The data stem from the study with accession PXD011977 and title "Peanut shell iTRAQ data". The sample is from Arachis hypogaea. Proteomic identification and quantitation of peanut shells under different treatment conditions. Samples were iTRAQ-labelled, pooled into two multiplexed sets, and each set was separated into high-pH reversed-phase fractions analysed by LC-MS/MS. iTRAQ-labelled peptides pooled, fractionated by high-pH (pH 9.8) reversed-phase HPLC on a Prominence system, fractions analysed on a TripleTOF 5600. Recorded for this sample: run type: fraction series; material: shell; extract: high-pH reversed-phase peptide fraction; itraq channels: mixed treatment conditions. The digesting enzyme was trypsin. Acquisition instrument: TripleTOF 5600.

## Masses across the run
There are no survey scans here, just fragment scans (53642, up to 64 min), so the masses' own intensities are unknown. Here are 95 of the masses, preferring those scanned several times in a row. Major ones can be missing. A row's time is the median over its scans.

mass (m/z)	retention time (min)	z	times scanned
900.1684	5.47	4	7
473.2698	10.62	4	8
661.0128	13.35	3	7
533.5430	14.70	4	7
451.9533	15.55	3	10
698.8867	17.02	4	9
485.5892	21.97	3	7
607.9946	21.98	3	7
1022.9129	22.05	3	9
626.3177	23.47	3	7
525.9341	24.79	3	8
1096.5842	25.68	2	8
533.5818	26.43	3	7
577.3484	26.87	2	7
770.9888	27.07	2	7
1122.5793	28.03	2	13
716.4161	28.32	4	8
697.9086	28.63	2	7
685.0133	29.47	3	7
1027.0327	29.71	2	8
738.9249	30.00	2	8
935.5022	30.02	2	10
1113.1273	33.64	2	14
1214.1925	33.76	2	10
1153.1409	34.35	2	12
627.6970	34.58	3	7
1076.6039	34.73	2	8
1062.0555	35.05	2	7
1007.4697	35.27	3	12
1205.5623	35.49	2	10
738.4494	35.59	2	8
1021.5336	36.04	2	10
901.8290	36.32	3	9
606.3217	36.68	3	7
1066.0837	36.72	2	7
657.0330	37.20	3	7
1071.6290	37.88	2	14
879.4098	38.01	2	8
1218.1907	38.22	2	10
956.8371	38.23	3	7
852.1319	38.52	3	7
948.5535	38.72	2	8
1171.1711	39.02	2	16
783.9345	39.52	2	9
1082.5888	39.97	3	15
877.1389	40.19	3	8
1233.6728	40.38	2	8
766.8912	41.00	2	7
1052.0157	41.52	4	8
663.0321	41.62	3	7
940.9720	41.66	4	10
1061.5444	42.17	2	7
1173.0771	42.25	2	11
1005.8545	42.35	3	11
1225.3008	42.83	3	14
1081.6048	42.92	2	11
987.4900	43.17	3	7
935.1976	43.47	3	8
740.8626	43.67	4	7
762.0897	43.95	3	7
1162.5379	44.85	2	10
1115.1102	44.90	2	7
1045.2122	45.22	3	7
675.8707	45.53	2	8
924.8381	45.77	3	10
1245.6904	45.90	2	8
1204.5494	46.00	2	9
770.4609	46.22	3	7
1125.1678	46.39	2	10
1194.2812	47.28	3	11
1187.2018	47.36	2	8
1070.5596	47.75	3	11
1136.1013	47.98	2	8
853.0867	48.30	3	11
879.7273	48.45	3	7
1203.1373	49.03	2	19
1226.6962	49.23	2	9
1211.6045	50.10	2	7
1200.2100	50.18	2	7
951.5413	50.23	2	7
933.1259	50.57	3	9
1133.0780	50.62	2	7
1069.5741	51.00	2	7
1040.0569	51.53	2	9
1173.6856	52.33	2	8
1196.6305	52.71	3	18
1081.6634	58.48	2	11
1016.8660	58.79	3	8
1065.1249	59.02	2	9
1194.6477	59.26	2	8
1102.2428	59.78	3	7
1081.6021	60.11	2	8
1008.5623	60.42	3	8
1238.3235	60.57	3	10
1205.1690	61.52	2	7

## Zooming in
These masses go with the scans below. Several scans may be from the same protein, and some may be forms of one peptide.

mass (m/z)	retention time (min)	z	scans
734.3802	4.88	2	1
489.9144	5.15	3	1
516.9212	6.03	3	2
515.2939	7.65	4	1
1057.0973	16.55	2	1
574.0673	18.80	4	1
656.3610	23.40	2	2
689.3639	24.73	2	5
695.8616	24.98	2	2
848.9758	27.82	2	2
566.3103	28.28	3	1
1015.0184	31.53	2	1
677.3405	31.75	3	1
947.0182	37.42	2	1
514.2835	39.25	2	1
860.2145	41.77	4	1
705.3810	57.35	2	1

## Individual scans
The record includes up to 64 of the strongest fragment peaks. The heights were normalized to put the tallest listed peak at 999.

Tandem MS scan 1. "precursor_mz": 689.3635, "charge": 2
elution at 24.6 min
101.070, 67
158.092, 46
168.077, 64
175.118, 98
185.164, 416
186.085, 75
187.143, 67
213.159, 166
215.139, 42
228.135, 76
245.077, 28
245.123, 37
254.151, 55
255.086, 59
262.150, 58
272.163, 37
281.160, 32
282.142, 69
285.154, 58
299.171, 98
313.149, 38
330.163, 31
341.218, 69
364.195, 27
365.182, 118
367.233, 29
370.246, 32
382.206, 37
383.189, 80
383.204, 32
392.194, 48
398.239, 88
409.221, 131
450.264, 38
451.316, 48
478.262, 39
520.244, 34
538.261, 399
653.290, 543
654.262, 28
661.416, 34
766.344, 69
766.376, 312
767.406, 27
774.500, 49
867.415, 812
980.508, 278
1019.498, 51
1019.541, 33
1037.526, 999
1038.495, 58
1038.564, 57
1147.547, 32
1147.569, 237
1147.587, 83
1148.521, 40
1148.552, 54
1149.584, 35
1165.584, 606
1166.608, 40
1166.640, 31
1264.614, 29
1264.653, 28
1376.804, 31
Identified fragments: 101.070 [immonium Q]; 158.092 [y1-NH3]; 175.118 [y1]; 185.164 [a2]; 187.143 [int LT-CO]; 213.159 [b2]; 215.139 [int LT]; 228.135 [int VQ]; 245.077 [int DE]; 245.123 [y2-NH3]; 262.150 [y2]; 285.154 [int VQG]; 299.171 [int QGL]; 330.163 [int TID]; 341.218 [b3]; 370.246 [a4]; 392.194 [y3-NH3]; 398.239 [b4]; 409.221 [y3]; 520.244 [y4-H2O]; 538.261 [y4]; 653.290 [y5]; 766.376 [y6]; 867.415 [y7]; 980.508 [y8]; 1037.526 [y9]; 1147.569 [y10-H2O]; 1148.552 [y10-NH3]; 1165.584 [y10]; 1264.653 [y11]
Best match: IVQGLTIDEFSR
Confidence: high
Next best: none close

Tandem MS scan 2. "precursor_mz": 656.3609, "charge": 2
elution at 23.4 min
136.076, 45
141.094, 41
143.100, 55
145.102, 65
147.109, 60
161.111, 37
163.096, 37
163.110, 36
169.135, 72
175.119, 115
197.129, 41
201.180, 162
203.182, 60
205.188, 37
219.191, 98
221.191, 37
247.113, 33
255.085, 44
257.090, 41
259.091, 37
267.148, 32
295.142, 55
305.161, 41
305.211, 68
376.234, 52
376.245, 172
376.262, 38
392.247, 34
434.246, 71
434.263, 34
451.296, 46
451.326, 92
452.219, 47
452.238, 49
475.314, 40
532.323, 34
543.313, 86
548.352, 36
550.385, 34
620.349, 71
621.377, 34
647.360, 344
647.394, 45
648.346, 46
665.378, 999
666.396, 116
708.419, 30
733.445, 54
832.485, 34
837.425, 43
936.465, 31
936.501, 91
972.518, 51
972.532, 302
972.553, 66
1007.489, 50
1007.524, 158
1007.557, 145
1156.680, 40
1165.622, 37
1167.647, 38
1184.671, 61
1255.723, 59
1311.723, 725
Identified fragments: 175.119 [y1]; 305.161 [y2-NH3]; 305.211 [tag ion]; 376.245 [b1]; 452.238 [y3-NH3]; 475.314 [b2]; 647.360 [b4]; 648.346 [y5-NH3]; 665.378 [y5]; 837.425 [y7]; 936.501 [y8]; 972.553 [b7-H2O]
Best match: (+304.21)-AVGDPVFFR
Confidence: fairly high
Next best: none close

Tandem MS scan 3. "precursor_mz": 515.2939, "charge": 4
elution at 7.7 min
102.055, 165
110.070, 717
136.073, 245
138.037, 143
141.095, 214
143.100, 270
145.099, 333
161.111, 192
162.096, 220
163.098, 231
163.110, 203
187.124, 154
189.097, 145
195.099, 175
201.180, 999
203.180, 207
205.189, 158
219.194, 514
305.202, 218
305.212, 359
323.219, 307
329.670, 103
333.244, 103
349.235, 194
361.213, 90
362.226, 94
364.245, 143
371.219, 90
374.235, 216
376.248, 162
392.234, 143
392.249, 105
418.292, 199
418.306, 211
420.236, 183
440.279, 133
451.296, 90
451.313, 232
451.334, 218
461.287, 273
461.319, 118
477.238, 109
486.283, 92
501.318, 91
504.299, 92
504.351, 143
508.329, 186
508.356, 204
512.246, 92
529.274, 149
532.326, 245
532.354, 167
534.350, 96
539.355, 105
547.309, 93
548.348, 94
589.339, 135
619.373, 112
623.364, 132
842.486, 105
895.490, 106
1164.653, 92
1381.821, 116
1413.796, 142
Identified fragments: 102.055 [immonium E]; 136.073 [immonium Y]; 305.212 [tag ion]; 323.219 [b3^2+]; 418.292 [b1]; 451.313 [y1]; 1413.796 [y8]
Best match: (+304.21)-IARRYQLELC(+57.02)K(+304.21)
Confidence: low
Next best: none close

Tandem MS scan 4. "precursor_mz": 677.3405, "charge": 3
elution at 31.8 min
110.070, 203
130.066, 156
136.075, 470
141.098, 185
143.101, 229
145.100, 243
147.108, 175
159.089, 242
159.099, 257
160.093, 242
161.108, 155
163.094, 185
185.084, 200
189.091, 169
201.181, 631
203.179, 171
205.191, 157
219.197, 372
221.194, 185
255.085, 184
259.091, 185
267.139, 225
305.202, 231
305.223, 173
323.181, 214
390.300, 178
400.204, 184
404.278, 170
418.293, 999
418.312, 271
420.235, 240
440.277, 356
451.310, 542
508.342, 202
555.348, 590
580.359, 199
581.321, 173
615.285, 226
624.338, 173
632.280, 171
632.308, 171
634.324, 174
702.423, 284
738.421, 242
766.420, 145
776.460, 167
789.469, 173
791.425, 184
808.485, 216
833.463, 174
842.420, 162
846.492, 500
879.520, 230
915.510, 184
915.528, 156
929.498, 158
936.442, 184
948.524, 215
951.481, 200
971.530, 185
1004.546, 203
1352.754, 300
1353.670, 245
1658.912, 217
Identified fragments: 136.075 [immonium Y]; 159.089 [immonium W]; 404.278 [b1]; 791.425 [b6]; 951.481 [y8]
Best match: (+304.21)-VGDSAGWTTLGNIDYR as its M+1 isotope
Confidence: very low
Next best: none close

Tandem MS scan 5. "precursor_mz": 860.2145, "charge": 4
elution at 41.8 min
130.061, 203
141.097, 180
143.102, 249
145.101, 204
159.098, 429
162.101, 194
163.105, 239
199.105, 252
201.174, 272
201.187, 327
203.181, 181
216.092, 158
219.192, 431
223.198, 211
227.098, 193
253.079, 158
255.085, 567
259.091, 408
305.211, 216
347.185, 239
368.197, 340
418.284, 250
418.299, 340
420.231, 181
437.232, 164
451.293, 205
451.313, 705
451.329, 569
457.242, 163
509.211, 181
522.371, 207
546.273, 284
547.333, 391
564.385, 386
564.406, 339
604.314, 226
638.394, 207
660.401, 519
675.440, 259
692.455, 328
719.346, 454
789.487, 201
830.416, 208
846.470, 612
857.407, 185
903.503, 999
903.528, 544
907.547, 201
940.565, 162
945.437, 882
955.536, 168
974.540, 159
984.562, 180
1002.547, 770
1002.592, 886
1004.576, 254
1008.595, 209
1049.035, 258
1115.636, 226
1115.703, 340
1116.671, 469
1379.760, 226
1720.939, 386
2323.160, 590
Identified fragments: 305.211 [tag ion]; 418.299 [b1]; 451.313 [y1]; 547.333 [b2]; 564.406 [y2]; 675.440 [y3-NH3]; 692.455 [y3]; 846.470 [b5]; 903.503 [b6]; 907.547 [y5]; 984.562 [b7-H2O]; 1002.592 [b7]; 1008.595 [y6]; 1049.035 [y17^2+]; 1115.636 [b8]; 2323.160 [y19]
Best match: (+304.21)-LEIADGVIPEPLGGAHADPSWTSQQIK(+304.21)
Confidence: fairly high
Next best: none close

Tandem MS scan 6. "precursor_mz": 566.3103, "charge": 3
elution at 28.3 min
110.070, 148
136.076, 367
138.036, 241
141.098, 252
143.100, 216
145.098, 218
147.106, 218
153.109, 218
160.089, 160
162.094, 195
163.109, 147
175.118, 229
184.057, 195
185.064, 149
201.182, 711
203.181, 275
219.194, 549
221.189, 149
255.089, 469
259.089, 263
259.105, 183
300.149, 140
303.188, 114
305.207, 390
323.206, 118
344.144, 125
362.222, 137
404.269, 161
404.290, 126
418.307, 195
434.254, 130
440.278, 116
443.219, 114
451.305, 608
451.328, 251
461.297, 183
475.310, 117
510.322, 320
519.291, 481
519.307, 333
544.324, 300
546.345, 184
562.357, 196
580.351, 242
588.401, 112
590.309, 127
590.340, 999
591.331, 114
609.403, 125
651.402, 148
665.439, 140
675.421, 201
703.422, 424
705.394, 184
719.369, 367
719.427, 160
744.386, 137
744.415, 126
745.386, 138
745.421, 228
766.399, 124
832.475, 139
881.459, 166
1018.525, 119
Identified fragments: 519.307 [b2]; 562.357 [a3]; 580.351 [y2]; 590.340 [b3]; 651.402 [y3]; 703.422 [b4]; 881.459 [y5]
Best match: (+304.21)-VDAILDDAEK(+304.21)
Confidence: high
Next best: none close

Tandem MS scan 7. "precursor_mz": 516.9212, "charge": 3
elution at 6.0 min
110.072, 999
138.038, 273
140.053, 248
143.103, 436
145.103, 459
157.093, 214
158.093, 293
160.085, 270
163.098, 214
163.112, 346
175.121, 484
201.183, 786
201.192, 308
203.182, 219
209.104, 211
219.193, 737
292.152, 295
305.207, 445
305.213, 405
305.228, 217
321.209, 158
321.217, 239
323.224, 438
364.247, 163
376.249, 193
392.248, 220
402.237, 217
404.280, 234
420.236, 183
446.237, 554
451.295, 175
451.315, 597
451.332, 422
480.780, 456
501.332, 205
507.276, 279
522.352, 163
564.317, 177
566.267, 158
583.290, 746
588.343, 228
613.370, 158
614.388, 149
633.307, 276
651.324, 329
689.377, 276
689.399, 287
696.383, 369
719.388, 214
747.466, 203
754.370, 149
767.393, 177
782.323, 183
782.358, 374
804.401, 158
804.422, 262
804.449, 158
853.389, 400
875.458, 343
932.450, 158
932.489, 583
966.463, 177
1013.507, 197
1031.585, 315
Identified fragments: 110.072 [immonium H]; 158.093 [y1-NH3]; 175.121 [y1]; 292.152 [y5^2+]; 305.213 [tag ion]; 364.247 [a1]; 392.248 [b1]; 446.237 [y4]; 507.276 [b2]; 566.267 [y5-NH3]; 583.290 [y5]; 633.307 [b4-H2O]; 651.324 [b4]; 696.383 [y6]; 754.370 [a5]; 782.358 [b5]; 853.389 [b6]
Best match: (+304.21)-SDGSMAIHAAER
Confidence: high
Next best: none close

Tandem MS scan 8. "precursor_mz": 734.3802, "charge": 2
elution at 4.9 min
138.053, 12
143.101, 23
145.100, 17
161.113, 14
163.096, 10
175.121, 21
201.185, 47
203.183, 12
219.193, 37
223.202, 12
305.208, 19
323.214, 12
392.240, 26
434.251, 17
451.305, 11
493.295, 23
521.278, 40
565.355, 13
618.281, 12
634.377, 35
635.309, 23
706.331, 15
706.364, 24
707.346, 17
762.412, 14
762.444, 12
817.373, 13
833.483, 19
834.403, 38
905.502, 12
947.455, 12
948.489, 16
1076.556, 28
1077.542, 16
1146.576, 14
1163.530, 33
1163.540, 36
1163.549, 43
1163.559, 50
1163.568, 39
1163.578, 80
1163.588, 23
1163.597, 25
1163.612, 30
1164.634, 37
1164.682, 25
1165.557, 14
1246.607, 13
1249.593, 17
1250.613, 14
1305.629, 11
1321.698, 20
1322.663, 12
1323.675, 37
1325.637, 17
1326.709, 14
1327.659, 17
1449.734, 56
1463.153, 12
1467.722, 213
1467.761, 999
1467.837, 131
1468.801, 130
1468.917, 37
Identified fragments: 175.121 [y1]; 392.240 [b1]; 493.295 [a2]; 521.278 [b2]; 618.281 [y7-NH3]; 634.377 [b3]; 635.309 [y7]; 762.444 [b4]; 817.373 [y9-NH3]; 833.483 [b5]; 834.403 [y9]
Best match: (+304.21)-SEIQAAGASSSR
Confidence: fairly high
Next best: none close

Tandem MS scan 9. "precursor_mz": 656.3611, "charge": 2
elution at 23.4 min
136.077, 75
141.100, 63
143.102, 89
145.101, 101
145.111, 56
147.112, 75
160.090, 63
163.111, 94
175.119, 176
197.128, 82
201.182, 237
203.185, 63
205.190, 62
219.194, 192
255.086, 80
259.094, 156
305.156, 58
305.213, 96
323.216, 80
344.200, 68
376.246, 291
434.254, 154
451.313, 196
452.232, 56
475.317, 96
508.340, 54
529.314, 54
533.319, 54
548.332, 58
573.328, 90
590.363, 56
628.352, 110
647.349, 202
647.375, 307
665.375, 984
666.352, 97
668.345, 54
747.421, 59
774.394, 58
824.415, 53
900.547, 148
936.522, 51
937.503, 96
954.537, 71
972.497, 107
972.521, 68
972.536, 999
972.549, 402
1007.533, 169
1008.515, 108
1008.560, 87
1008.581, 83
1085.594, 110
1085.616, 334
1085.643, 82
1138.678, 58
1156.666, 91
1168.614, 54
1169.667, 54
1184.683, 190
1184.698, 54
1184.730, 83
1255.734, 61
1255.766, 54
The same precursor as scan 2 and at about the same time. The peaks in common include scan 2's b1, b2, b4, y1 and y5.
Identified fragments: 175.119 [y1]; 305.156 [y2-NH3]; 305.213 [tag ion]; 376.246 [b1]; 452.232 [y3-NH3]; 475.317 [b2]; 647.375 [b4]; 665.375 [y5]; 972.549 [b7-H2O]
Best match: (+304.21)-AVGDPVFFR
Confidence: fairly high
Next best: none close

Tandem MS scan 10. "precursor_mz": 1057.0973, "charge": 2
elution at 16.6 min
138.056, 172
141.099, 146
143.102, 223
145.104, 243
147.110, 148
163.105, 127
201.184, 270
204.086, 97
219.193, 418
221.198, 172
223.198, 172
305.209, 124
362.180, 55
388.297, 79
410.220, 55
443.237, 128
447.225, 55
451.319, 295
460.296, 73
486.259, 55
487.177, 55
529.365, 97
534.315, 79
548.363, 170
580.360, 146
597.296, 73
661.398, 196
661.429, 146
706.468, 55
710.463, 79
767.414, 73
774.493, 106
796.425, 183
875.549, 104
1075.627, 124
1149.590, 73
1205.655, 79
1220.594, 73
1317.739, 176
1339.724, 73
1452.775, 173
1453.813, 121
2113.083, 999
Identified fragments: 451.319 [y1]; 529.365 [b2-NH3]; 580.360 [y2]; 661.429 [b3]; 767.414 [b11^2+]; 774.493 [b4]; 796.425 [y4]; 875.549 [b5]; 1075.627 [b7]; 1149.590 [y7-H2O]; 1317.739 [b9]; 1452.775 [y10]
Best match: (+304.21)-KLDLTAEELSEEK(+304.21)
Confidence: low
Next best: K(+304.21)LDLTAEELSEEK(+304.21) - very low
The site of the modification is ambiguous.

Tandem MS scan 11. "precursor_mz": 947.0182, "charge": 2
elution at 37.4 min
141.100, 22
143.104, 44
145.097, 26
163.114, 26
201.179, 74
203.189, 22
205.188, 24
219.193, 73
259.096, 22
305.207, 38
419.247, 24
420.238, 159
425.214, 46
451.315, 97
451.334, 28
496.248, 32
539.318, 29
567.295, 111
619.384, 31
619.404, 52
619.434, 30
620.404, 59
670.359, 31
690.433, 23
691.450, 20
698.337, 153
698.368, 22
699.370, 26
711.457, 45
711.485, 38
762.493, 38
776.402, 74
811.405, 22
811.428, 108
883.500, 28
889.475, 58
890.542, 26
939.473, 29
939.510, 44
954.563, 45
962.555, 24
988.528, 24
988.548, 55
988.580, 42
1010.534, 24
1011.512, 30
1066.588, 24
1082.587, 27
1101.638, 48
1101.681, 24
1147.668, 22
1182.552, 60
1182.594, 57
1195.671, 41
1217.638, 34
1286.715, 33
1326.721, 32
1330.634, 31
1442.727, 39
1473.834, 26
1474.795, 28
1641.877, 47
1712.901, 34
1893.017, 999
Identified fragments: 420.238 [b1]; 451.315 [y1]; 539.318 [a2]; 670.359 [a3]; 698.337 [b3]; 711.457 [y3]; 811.428 [b4]; 939.473 [b5]; 954.563 [y6]; 1010.534 [b6]; 1182.594 [b8]; 1326.721 [y9]; 1442.727 [b10]; 1473.834 [y10]
Best match: (+304.21)-DFMIQAGDFIK(+304.21)
Confidence: high
Next best: none close

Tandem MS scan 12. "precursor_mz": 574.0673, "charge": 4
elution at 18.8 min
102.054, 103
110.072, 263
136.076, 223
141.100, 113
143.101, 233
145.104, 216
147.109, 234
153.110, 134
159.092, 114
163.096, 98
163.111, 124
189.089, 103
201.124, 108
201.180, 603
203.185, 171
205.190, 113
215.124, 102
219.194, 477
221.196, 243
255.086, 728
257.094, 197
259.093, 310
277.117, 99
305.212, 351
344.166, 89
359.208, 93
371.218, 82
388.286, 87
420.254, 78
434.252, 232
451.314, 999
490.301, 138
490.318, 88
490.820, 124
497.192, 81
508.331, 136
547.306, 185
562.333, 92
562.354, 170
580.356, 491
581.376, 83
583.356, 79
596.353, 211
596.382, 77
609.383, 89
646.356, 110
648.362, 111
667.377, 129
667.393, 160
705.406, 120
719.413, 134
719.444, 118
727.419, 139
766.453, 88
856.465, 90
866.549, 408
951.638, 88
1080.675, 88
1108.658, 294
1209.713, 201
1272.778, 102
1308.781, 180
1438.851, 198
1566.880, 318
Identified fragments: 102.054 [immonium E]; 305.212 [tag ion]; 434.252 [b1]; 451.314 [y1]; 490.318 [b3^2+]; 562.354 [y2-H2O]; 580.356 [y2]; 596.353 [b5-H2O^2+]; 719.413 [b7^2+]; 727.419 [y3]; 856.465 [y4]; 866.549 [b2]; 951.638 [a3]; 1080.675 [a4]; 1108.658 [b4]; 1209.713 [b5]; 1308.781 [b6]; 1566.880 [b8]
Best match: (+304.21)-EK(+304.21)IETVEEFEK(+304.21)
Confidence: high
Next best: none close

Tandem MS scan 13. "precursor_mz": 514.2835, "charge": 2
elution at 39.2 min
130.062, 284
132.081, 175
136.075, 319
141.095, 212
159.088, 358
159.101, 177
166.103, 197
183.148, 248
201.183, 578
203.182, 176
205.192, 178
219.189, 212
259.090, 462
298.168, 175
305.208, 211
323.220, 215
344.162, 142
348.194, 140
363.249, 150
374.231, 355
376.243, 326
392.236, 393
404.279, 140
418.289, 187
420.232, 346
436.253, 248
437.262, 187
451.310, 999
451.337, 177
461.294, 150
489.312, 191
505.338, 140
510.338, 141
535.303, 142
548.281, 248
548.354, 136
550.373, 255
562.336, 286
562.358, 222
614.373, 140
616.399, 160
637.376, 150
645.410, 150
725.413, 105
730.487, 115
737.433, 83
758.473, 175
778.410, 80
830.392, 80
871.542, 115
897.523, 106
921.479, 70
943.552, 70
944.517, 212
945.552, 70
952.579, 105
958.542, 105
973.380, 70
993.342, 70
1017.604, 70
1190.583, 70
Identified fragments: none made
Best match: unknown

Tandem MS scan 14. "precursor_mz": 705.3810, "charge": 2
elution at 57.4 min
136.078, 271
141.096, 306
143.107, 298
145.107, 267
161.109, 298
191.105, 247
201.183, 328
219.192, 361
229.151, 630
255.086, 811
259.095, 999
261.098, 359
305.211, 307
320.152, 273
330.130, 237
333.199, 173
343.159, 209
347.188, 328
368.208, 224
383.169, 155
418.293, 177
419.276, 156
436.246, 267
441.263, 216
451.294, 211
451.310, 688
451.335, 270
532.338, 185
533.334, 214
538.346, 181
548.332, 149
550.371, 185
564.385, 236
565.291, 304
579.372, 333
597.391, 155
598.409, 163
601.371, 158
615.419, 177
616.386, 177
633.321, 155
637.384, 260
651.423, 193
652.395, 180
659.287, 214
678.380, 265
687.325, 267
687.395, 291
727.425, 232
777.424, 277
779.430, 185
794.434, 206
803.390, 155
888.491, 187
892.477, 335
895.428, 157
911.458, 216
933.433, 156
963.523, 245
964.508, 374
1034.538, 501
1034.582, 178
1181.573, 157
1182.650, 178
Identified fragments: 229.151 [y2]; 305.211 [tag ion]; 436.246 [b1]; 565.291 [b2]; 633.321 [y6]; 678.380 [b3]; 892.477 [b5]; 963.523 [b6]; 1034.538 [b7]
Best match: (+304.21)-MELVDAAFPL
Confidence: high
Next best: none close

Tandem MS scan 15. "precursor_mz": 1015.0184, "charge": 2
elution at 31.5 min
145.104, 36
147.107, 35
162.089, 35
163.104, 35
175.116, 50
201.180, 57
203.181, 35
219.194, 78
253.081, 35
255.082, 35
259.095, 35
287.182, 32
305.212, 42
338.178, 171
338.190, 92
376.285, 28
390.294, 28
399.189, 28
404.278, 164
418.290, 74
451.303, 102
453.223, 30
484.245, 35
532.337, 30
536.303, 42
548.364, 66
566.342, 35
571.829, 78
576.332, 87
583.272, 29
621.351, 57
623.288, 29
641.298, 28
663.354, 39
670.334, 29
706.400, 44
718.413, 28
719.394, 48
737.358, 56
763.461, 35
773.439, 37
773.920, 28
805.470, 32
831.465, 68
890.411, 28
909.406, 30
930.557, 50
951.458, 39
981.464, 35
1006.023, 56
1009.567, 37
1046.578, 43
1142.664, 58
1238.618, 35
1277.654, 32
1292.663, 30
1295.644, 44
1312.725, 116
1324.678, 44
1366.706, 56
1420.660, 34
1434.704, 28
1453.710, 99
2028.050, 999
Identified fragments: 175.116 [y1]; 305.212 [tag ion]; 338.178 [y2]; 376.285 [a1]; 404.278 [b1]; 576.332 [b3]; 663.354 [b4]; 737.358 [y6]; 1006.023 [precursor-H2O^2+]; 1238.618 [y10]; 1292.663 [b10]; 1295.644 [y11]; 1453.710 [y13]
Best match: (+304.21)-VGDSAGWTTLGNIDYR
Confidence: high
Next best: none close

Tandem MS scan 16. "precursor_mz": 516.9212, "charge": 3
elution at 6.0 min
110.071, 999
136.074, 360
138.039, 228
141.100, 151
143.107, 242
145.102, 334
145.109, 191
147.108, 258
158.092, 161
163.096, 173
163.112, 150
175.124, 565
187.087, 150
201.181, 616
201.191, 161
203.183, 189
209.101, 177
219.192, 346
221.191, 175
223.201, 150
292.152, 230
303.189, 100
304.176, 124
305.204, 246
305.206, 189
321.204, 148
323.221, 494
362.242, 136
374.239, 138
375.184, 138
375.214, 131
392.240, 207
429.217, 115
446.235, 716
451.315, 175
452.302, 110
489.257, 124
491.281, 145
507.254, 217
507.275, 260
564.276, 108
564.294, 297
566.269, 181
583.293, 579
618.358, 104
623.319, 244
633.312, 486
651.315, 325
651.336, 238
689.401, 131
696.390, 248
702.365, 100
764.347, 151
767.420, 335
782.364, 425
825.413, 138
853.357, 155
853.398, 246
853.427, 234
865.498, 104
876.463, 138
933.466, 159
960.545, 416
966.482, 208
The same precursor as scan 7 and at about the same time. Shared peaks include scan 7's b2, b4, b5, b6, y4, y5, y5^2+ and y6.
Identified fragments: 110.071 [immonium H]; 158.092 [y1-NH3]; 209.101 [int HA]; 292.152 [y5^2+]; 375.214 [y7-H2O^2+]; 392.240 [b1]; 429.217 [y4-NH3]; 446.235 [y4]; 489.257 [b2-H2O]; 507.275 [b2]; 564.294 [b3]; 566.269 [y5-NH3]; 583.293 [y5]; 623.319 [b10^2+]; 633.312 [b4-H2O]; 651.315 [b4]; 696.390 [y6]; 764.347 [b5-H2O]; 767.420 [y7]; 782.364 [b5]; 853.398 [b6]; 966.482 [b7]
Best match: (+304.21)-SDGSMAIHAAER
Confidence: high
Next best: none close

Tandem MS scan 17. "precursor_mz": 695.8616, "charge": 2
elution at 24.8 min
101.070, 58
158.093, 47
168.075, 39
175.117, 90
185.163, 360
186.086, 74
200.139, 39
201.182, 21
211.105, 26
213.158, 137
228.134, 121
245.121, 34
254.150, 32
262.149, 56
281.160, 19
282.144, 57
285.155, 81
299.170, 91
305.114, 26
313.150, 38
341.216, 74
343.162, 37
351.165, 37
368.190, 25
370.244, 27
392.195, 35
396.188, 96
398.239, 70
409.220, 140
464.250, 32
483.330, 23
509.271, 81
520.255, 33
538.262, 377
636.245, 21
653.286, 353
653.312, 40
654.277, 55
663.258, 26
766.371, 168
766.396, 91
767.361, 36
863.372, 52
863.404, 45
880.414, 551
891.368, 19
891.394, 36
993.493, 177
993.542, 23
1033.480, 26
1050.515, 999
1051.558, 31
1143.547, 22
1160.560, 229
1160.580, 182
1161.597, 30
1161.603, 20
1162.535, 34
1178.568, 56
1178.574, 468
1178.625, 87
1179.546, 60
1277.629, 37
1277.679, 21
Identified fragments: 101.070 [immonium Q]; 158.093 [y1-NH3]; 175.117 [y1]; 185.163 [a2]; 186.086 [int QG]; 200.139 [int VQ-CO]; 213.158 [b2]; 228.134 [int VQ]; 245.121 [y2-NH3]; 262.149 [y2]; 285.155 [int VQG]; 299.170 [int QGL]; 341.216 [b3]; 343.162 [int NID]; 370.244 [a4]; 392.195 [y3-NH3]; 398.239 [b4]; 409.220 [y3]; 520.255 [y4-H2O]; 538.262 [y4]; 653.286 [y5]; 766.371 [y6]; 863.372 [y7-NH3]; 880.414 [y7]; 993.493 [y8]; 1033.480 [y9-NH3]; 1050.515 [y9]; 1160.560 [y10-H2O]; 1178.574 [y10]; 1277.629 [y11]
Best match: IVQGLNIDEFSR
Confidence: high
Next best: none close

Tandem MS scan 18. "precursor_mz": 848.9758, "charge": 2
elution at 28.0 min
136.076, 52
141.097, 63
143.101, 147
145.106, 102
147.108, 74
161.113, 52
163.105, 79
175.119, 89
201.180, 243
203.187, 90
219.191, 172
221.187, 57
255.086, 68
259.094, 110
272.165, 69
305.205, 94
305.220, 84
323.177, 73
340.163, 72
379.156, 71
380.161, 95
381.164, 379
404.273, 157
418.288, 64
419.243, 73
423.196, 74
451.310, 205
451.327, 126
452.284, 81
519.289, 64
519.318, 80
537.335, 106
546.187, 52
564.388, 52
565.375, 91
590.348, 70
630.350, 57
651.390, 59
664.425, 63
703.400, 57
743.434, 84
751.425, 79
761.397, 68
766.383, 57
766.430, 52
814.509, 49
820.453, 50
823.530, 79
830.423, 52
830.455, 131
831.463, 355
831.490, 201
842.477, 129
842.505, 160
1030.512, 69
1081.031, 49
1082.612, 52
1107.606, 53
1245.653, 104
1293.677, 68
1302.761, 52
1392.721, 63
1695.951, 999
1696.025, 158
The same neutral mass as scan 6, at another charge and at about the same time. Recurring here: scan 6's b2, b3 and y3.
Identified fragments: 404.273 [b1]; 451.310 [y1]; 519.318 [b2]; 590.348 [b3]; 651.390 [y3]; 766.430 [y4]; 1107.606 [y7]; 1293.677 [y9]
Best match: (+304.21)-VDAILDDAEK(+304.21)
Confidence: fairly high
Next best: none close

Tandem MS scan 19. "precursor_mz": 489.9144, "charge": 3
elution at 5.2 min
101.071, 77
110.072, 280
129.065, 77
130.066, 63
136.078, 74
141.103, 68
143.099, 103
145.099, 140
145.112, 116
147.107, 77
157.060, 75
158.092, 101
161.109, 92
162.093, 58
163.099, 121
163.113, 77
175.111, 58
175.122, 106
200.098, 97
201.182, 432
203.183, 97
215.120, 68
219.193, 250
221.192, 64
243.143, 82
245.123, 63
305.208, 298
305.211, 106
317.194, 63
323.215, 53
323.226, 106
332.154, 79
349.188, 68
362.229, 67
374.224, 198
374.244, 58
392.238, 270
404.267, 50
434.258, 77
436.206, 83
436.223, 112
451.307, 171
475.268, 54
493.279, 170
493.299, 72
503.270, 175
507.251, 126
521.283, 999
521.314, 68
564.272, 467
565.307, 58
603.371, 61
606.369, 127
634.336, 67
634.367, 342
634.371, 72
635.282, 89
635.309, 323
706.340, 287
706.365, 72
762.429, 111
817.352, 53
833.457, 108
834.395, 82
The same neutral mass as scan 8, at another charge and at about the same time. Recurring here: scan 8's b1, b2, b3, b4, y1, y7 and y9.
Identified fragments: 101.071 [immonium Q]; 129.065 [int AG]; 158.092 [y1-NH3]; 175.122 [y1]; 245.123 [y2-NH3]; 305.211 [tag ion]; 332.154 [y3-NH3]; 349.188 [y3]; 392.238 [b1]; 436.223 [y4]; 493.299 [a2]; 503.270 [b2-H2O]; 507.251 [y5]; 521.283 [b2]; 564.272 [y6]; 606.369 [a3]; 634.371 [b3]; 635.309 [y7]; 706.340 [y8]; 762.429 [b4]; 833.457 [b5]; 834.395 [y9]
Best match: (+304.21)-SEIQAAGASSSR
Confidence: high
Next best: none close

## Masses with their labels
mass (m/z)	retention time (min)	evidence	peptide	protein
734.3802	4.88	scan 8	(+304.21)-SEIQAAGASSSR	accA1
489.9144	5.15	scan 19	(+304.21)-SEIQAAGASSSR	accA1
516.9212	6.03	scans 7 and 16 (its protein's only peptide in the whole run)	(+304.21)-SDGSMAIHAAER	plant cystathionine gamma-synthase (A0A444ZQ45) (rests on one peptide)
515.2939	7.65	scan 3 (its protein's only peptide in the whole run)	(+304.21)-IARRYQLELC(+57.02)K(+304.21) (only a guess)	DNA replication licensing factor MCM5 (A0A445EN43), if the peptide is right (rests on one peptide)
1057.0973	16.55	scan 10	(+304.21)-KLDLTAEELSEEK(+304.21) (site uncertain)	malate dehydrogenase (A0A444XPX7)
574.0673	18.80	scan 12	(+304.21)-EK(+304.21)IETVEEFEK(+304.21)	Heat shock 70 kDa protein 17 (A0A445DKT8)
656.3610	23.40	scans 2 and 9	(+304.21)-AVGDPVFFR	Heat shock 70 kDa protein 17 (A0A445DKT8)
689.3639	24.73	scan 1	IVQGLTIDEFSR	a variant or close relative of malate dehydrogenase (A0A444XPX7)
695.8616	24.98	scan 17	IVQGLNIDEFSR	a variant or close relative of malate dehydrogenase (A0A444XPX7)
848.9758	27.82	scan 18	(+304.21)-VDAILDDAEK(+304.21)	Heat shock 70 kDa protein 17 (A0A445DKT8)
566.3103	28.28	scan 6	(+304.21)-VDAILDDAEK(+304.21)	Heat shock 70 kDa protein 17 (A0A445DKT8)
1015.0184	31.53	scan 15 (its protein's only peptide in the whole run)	(+304.21)-VGDSAGWTTLGNIDYR	Phytocyanin domain-containing protein (A0A445BFK1) (rests on one peptide)
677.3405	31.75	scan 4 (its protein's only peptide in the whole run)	(+304.21)-VGDSAGWTTLGNIDYR as its M+1 isotope (only a guess)	Phytocyanin domain-containing protein (A0A445BFK1), if the peptide is right (rests on one peptide)
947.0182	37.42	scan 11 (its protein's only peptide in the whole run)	(+304.21)-DFMIQAGDFIK(+304.21)	peptidylprolyl isomerase (A0A445BZM0) (rests on one peptide)
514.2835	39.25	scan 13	no label	-
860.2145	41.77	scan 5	(+304.21)-LEIADGVIPEPLGGAHADPSWTSQQIK(+304.21)	accA1
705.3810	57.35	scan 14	(+304.21)-MELVDAAFPL	malate dehydrogenase (A0A444XPX7)

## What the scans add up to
- Scans 1, 10, 14 and 17: 4 peptides of malate dehydrogenase (Ahy_B09g097821, A0A444XPX7) or of its close relatives.
- Scans 2, 6, 9, 12 and 18: 3 peptides of Heat shock 70 kDa protein 17 (Ahy_A04g021571, A0A445DKT8). These scans cover residues 678-688, 730-738 and 778-787 of its 901 residues.
- Scans 5, 8 and 19: 2 peptides of acetyl-CoA carboxytransferase (accA1, E6Y6R8). These scans cover residues 345-371 and 583-594 of its 753 residues.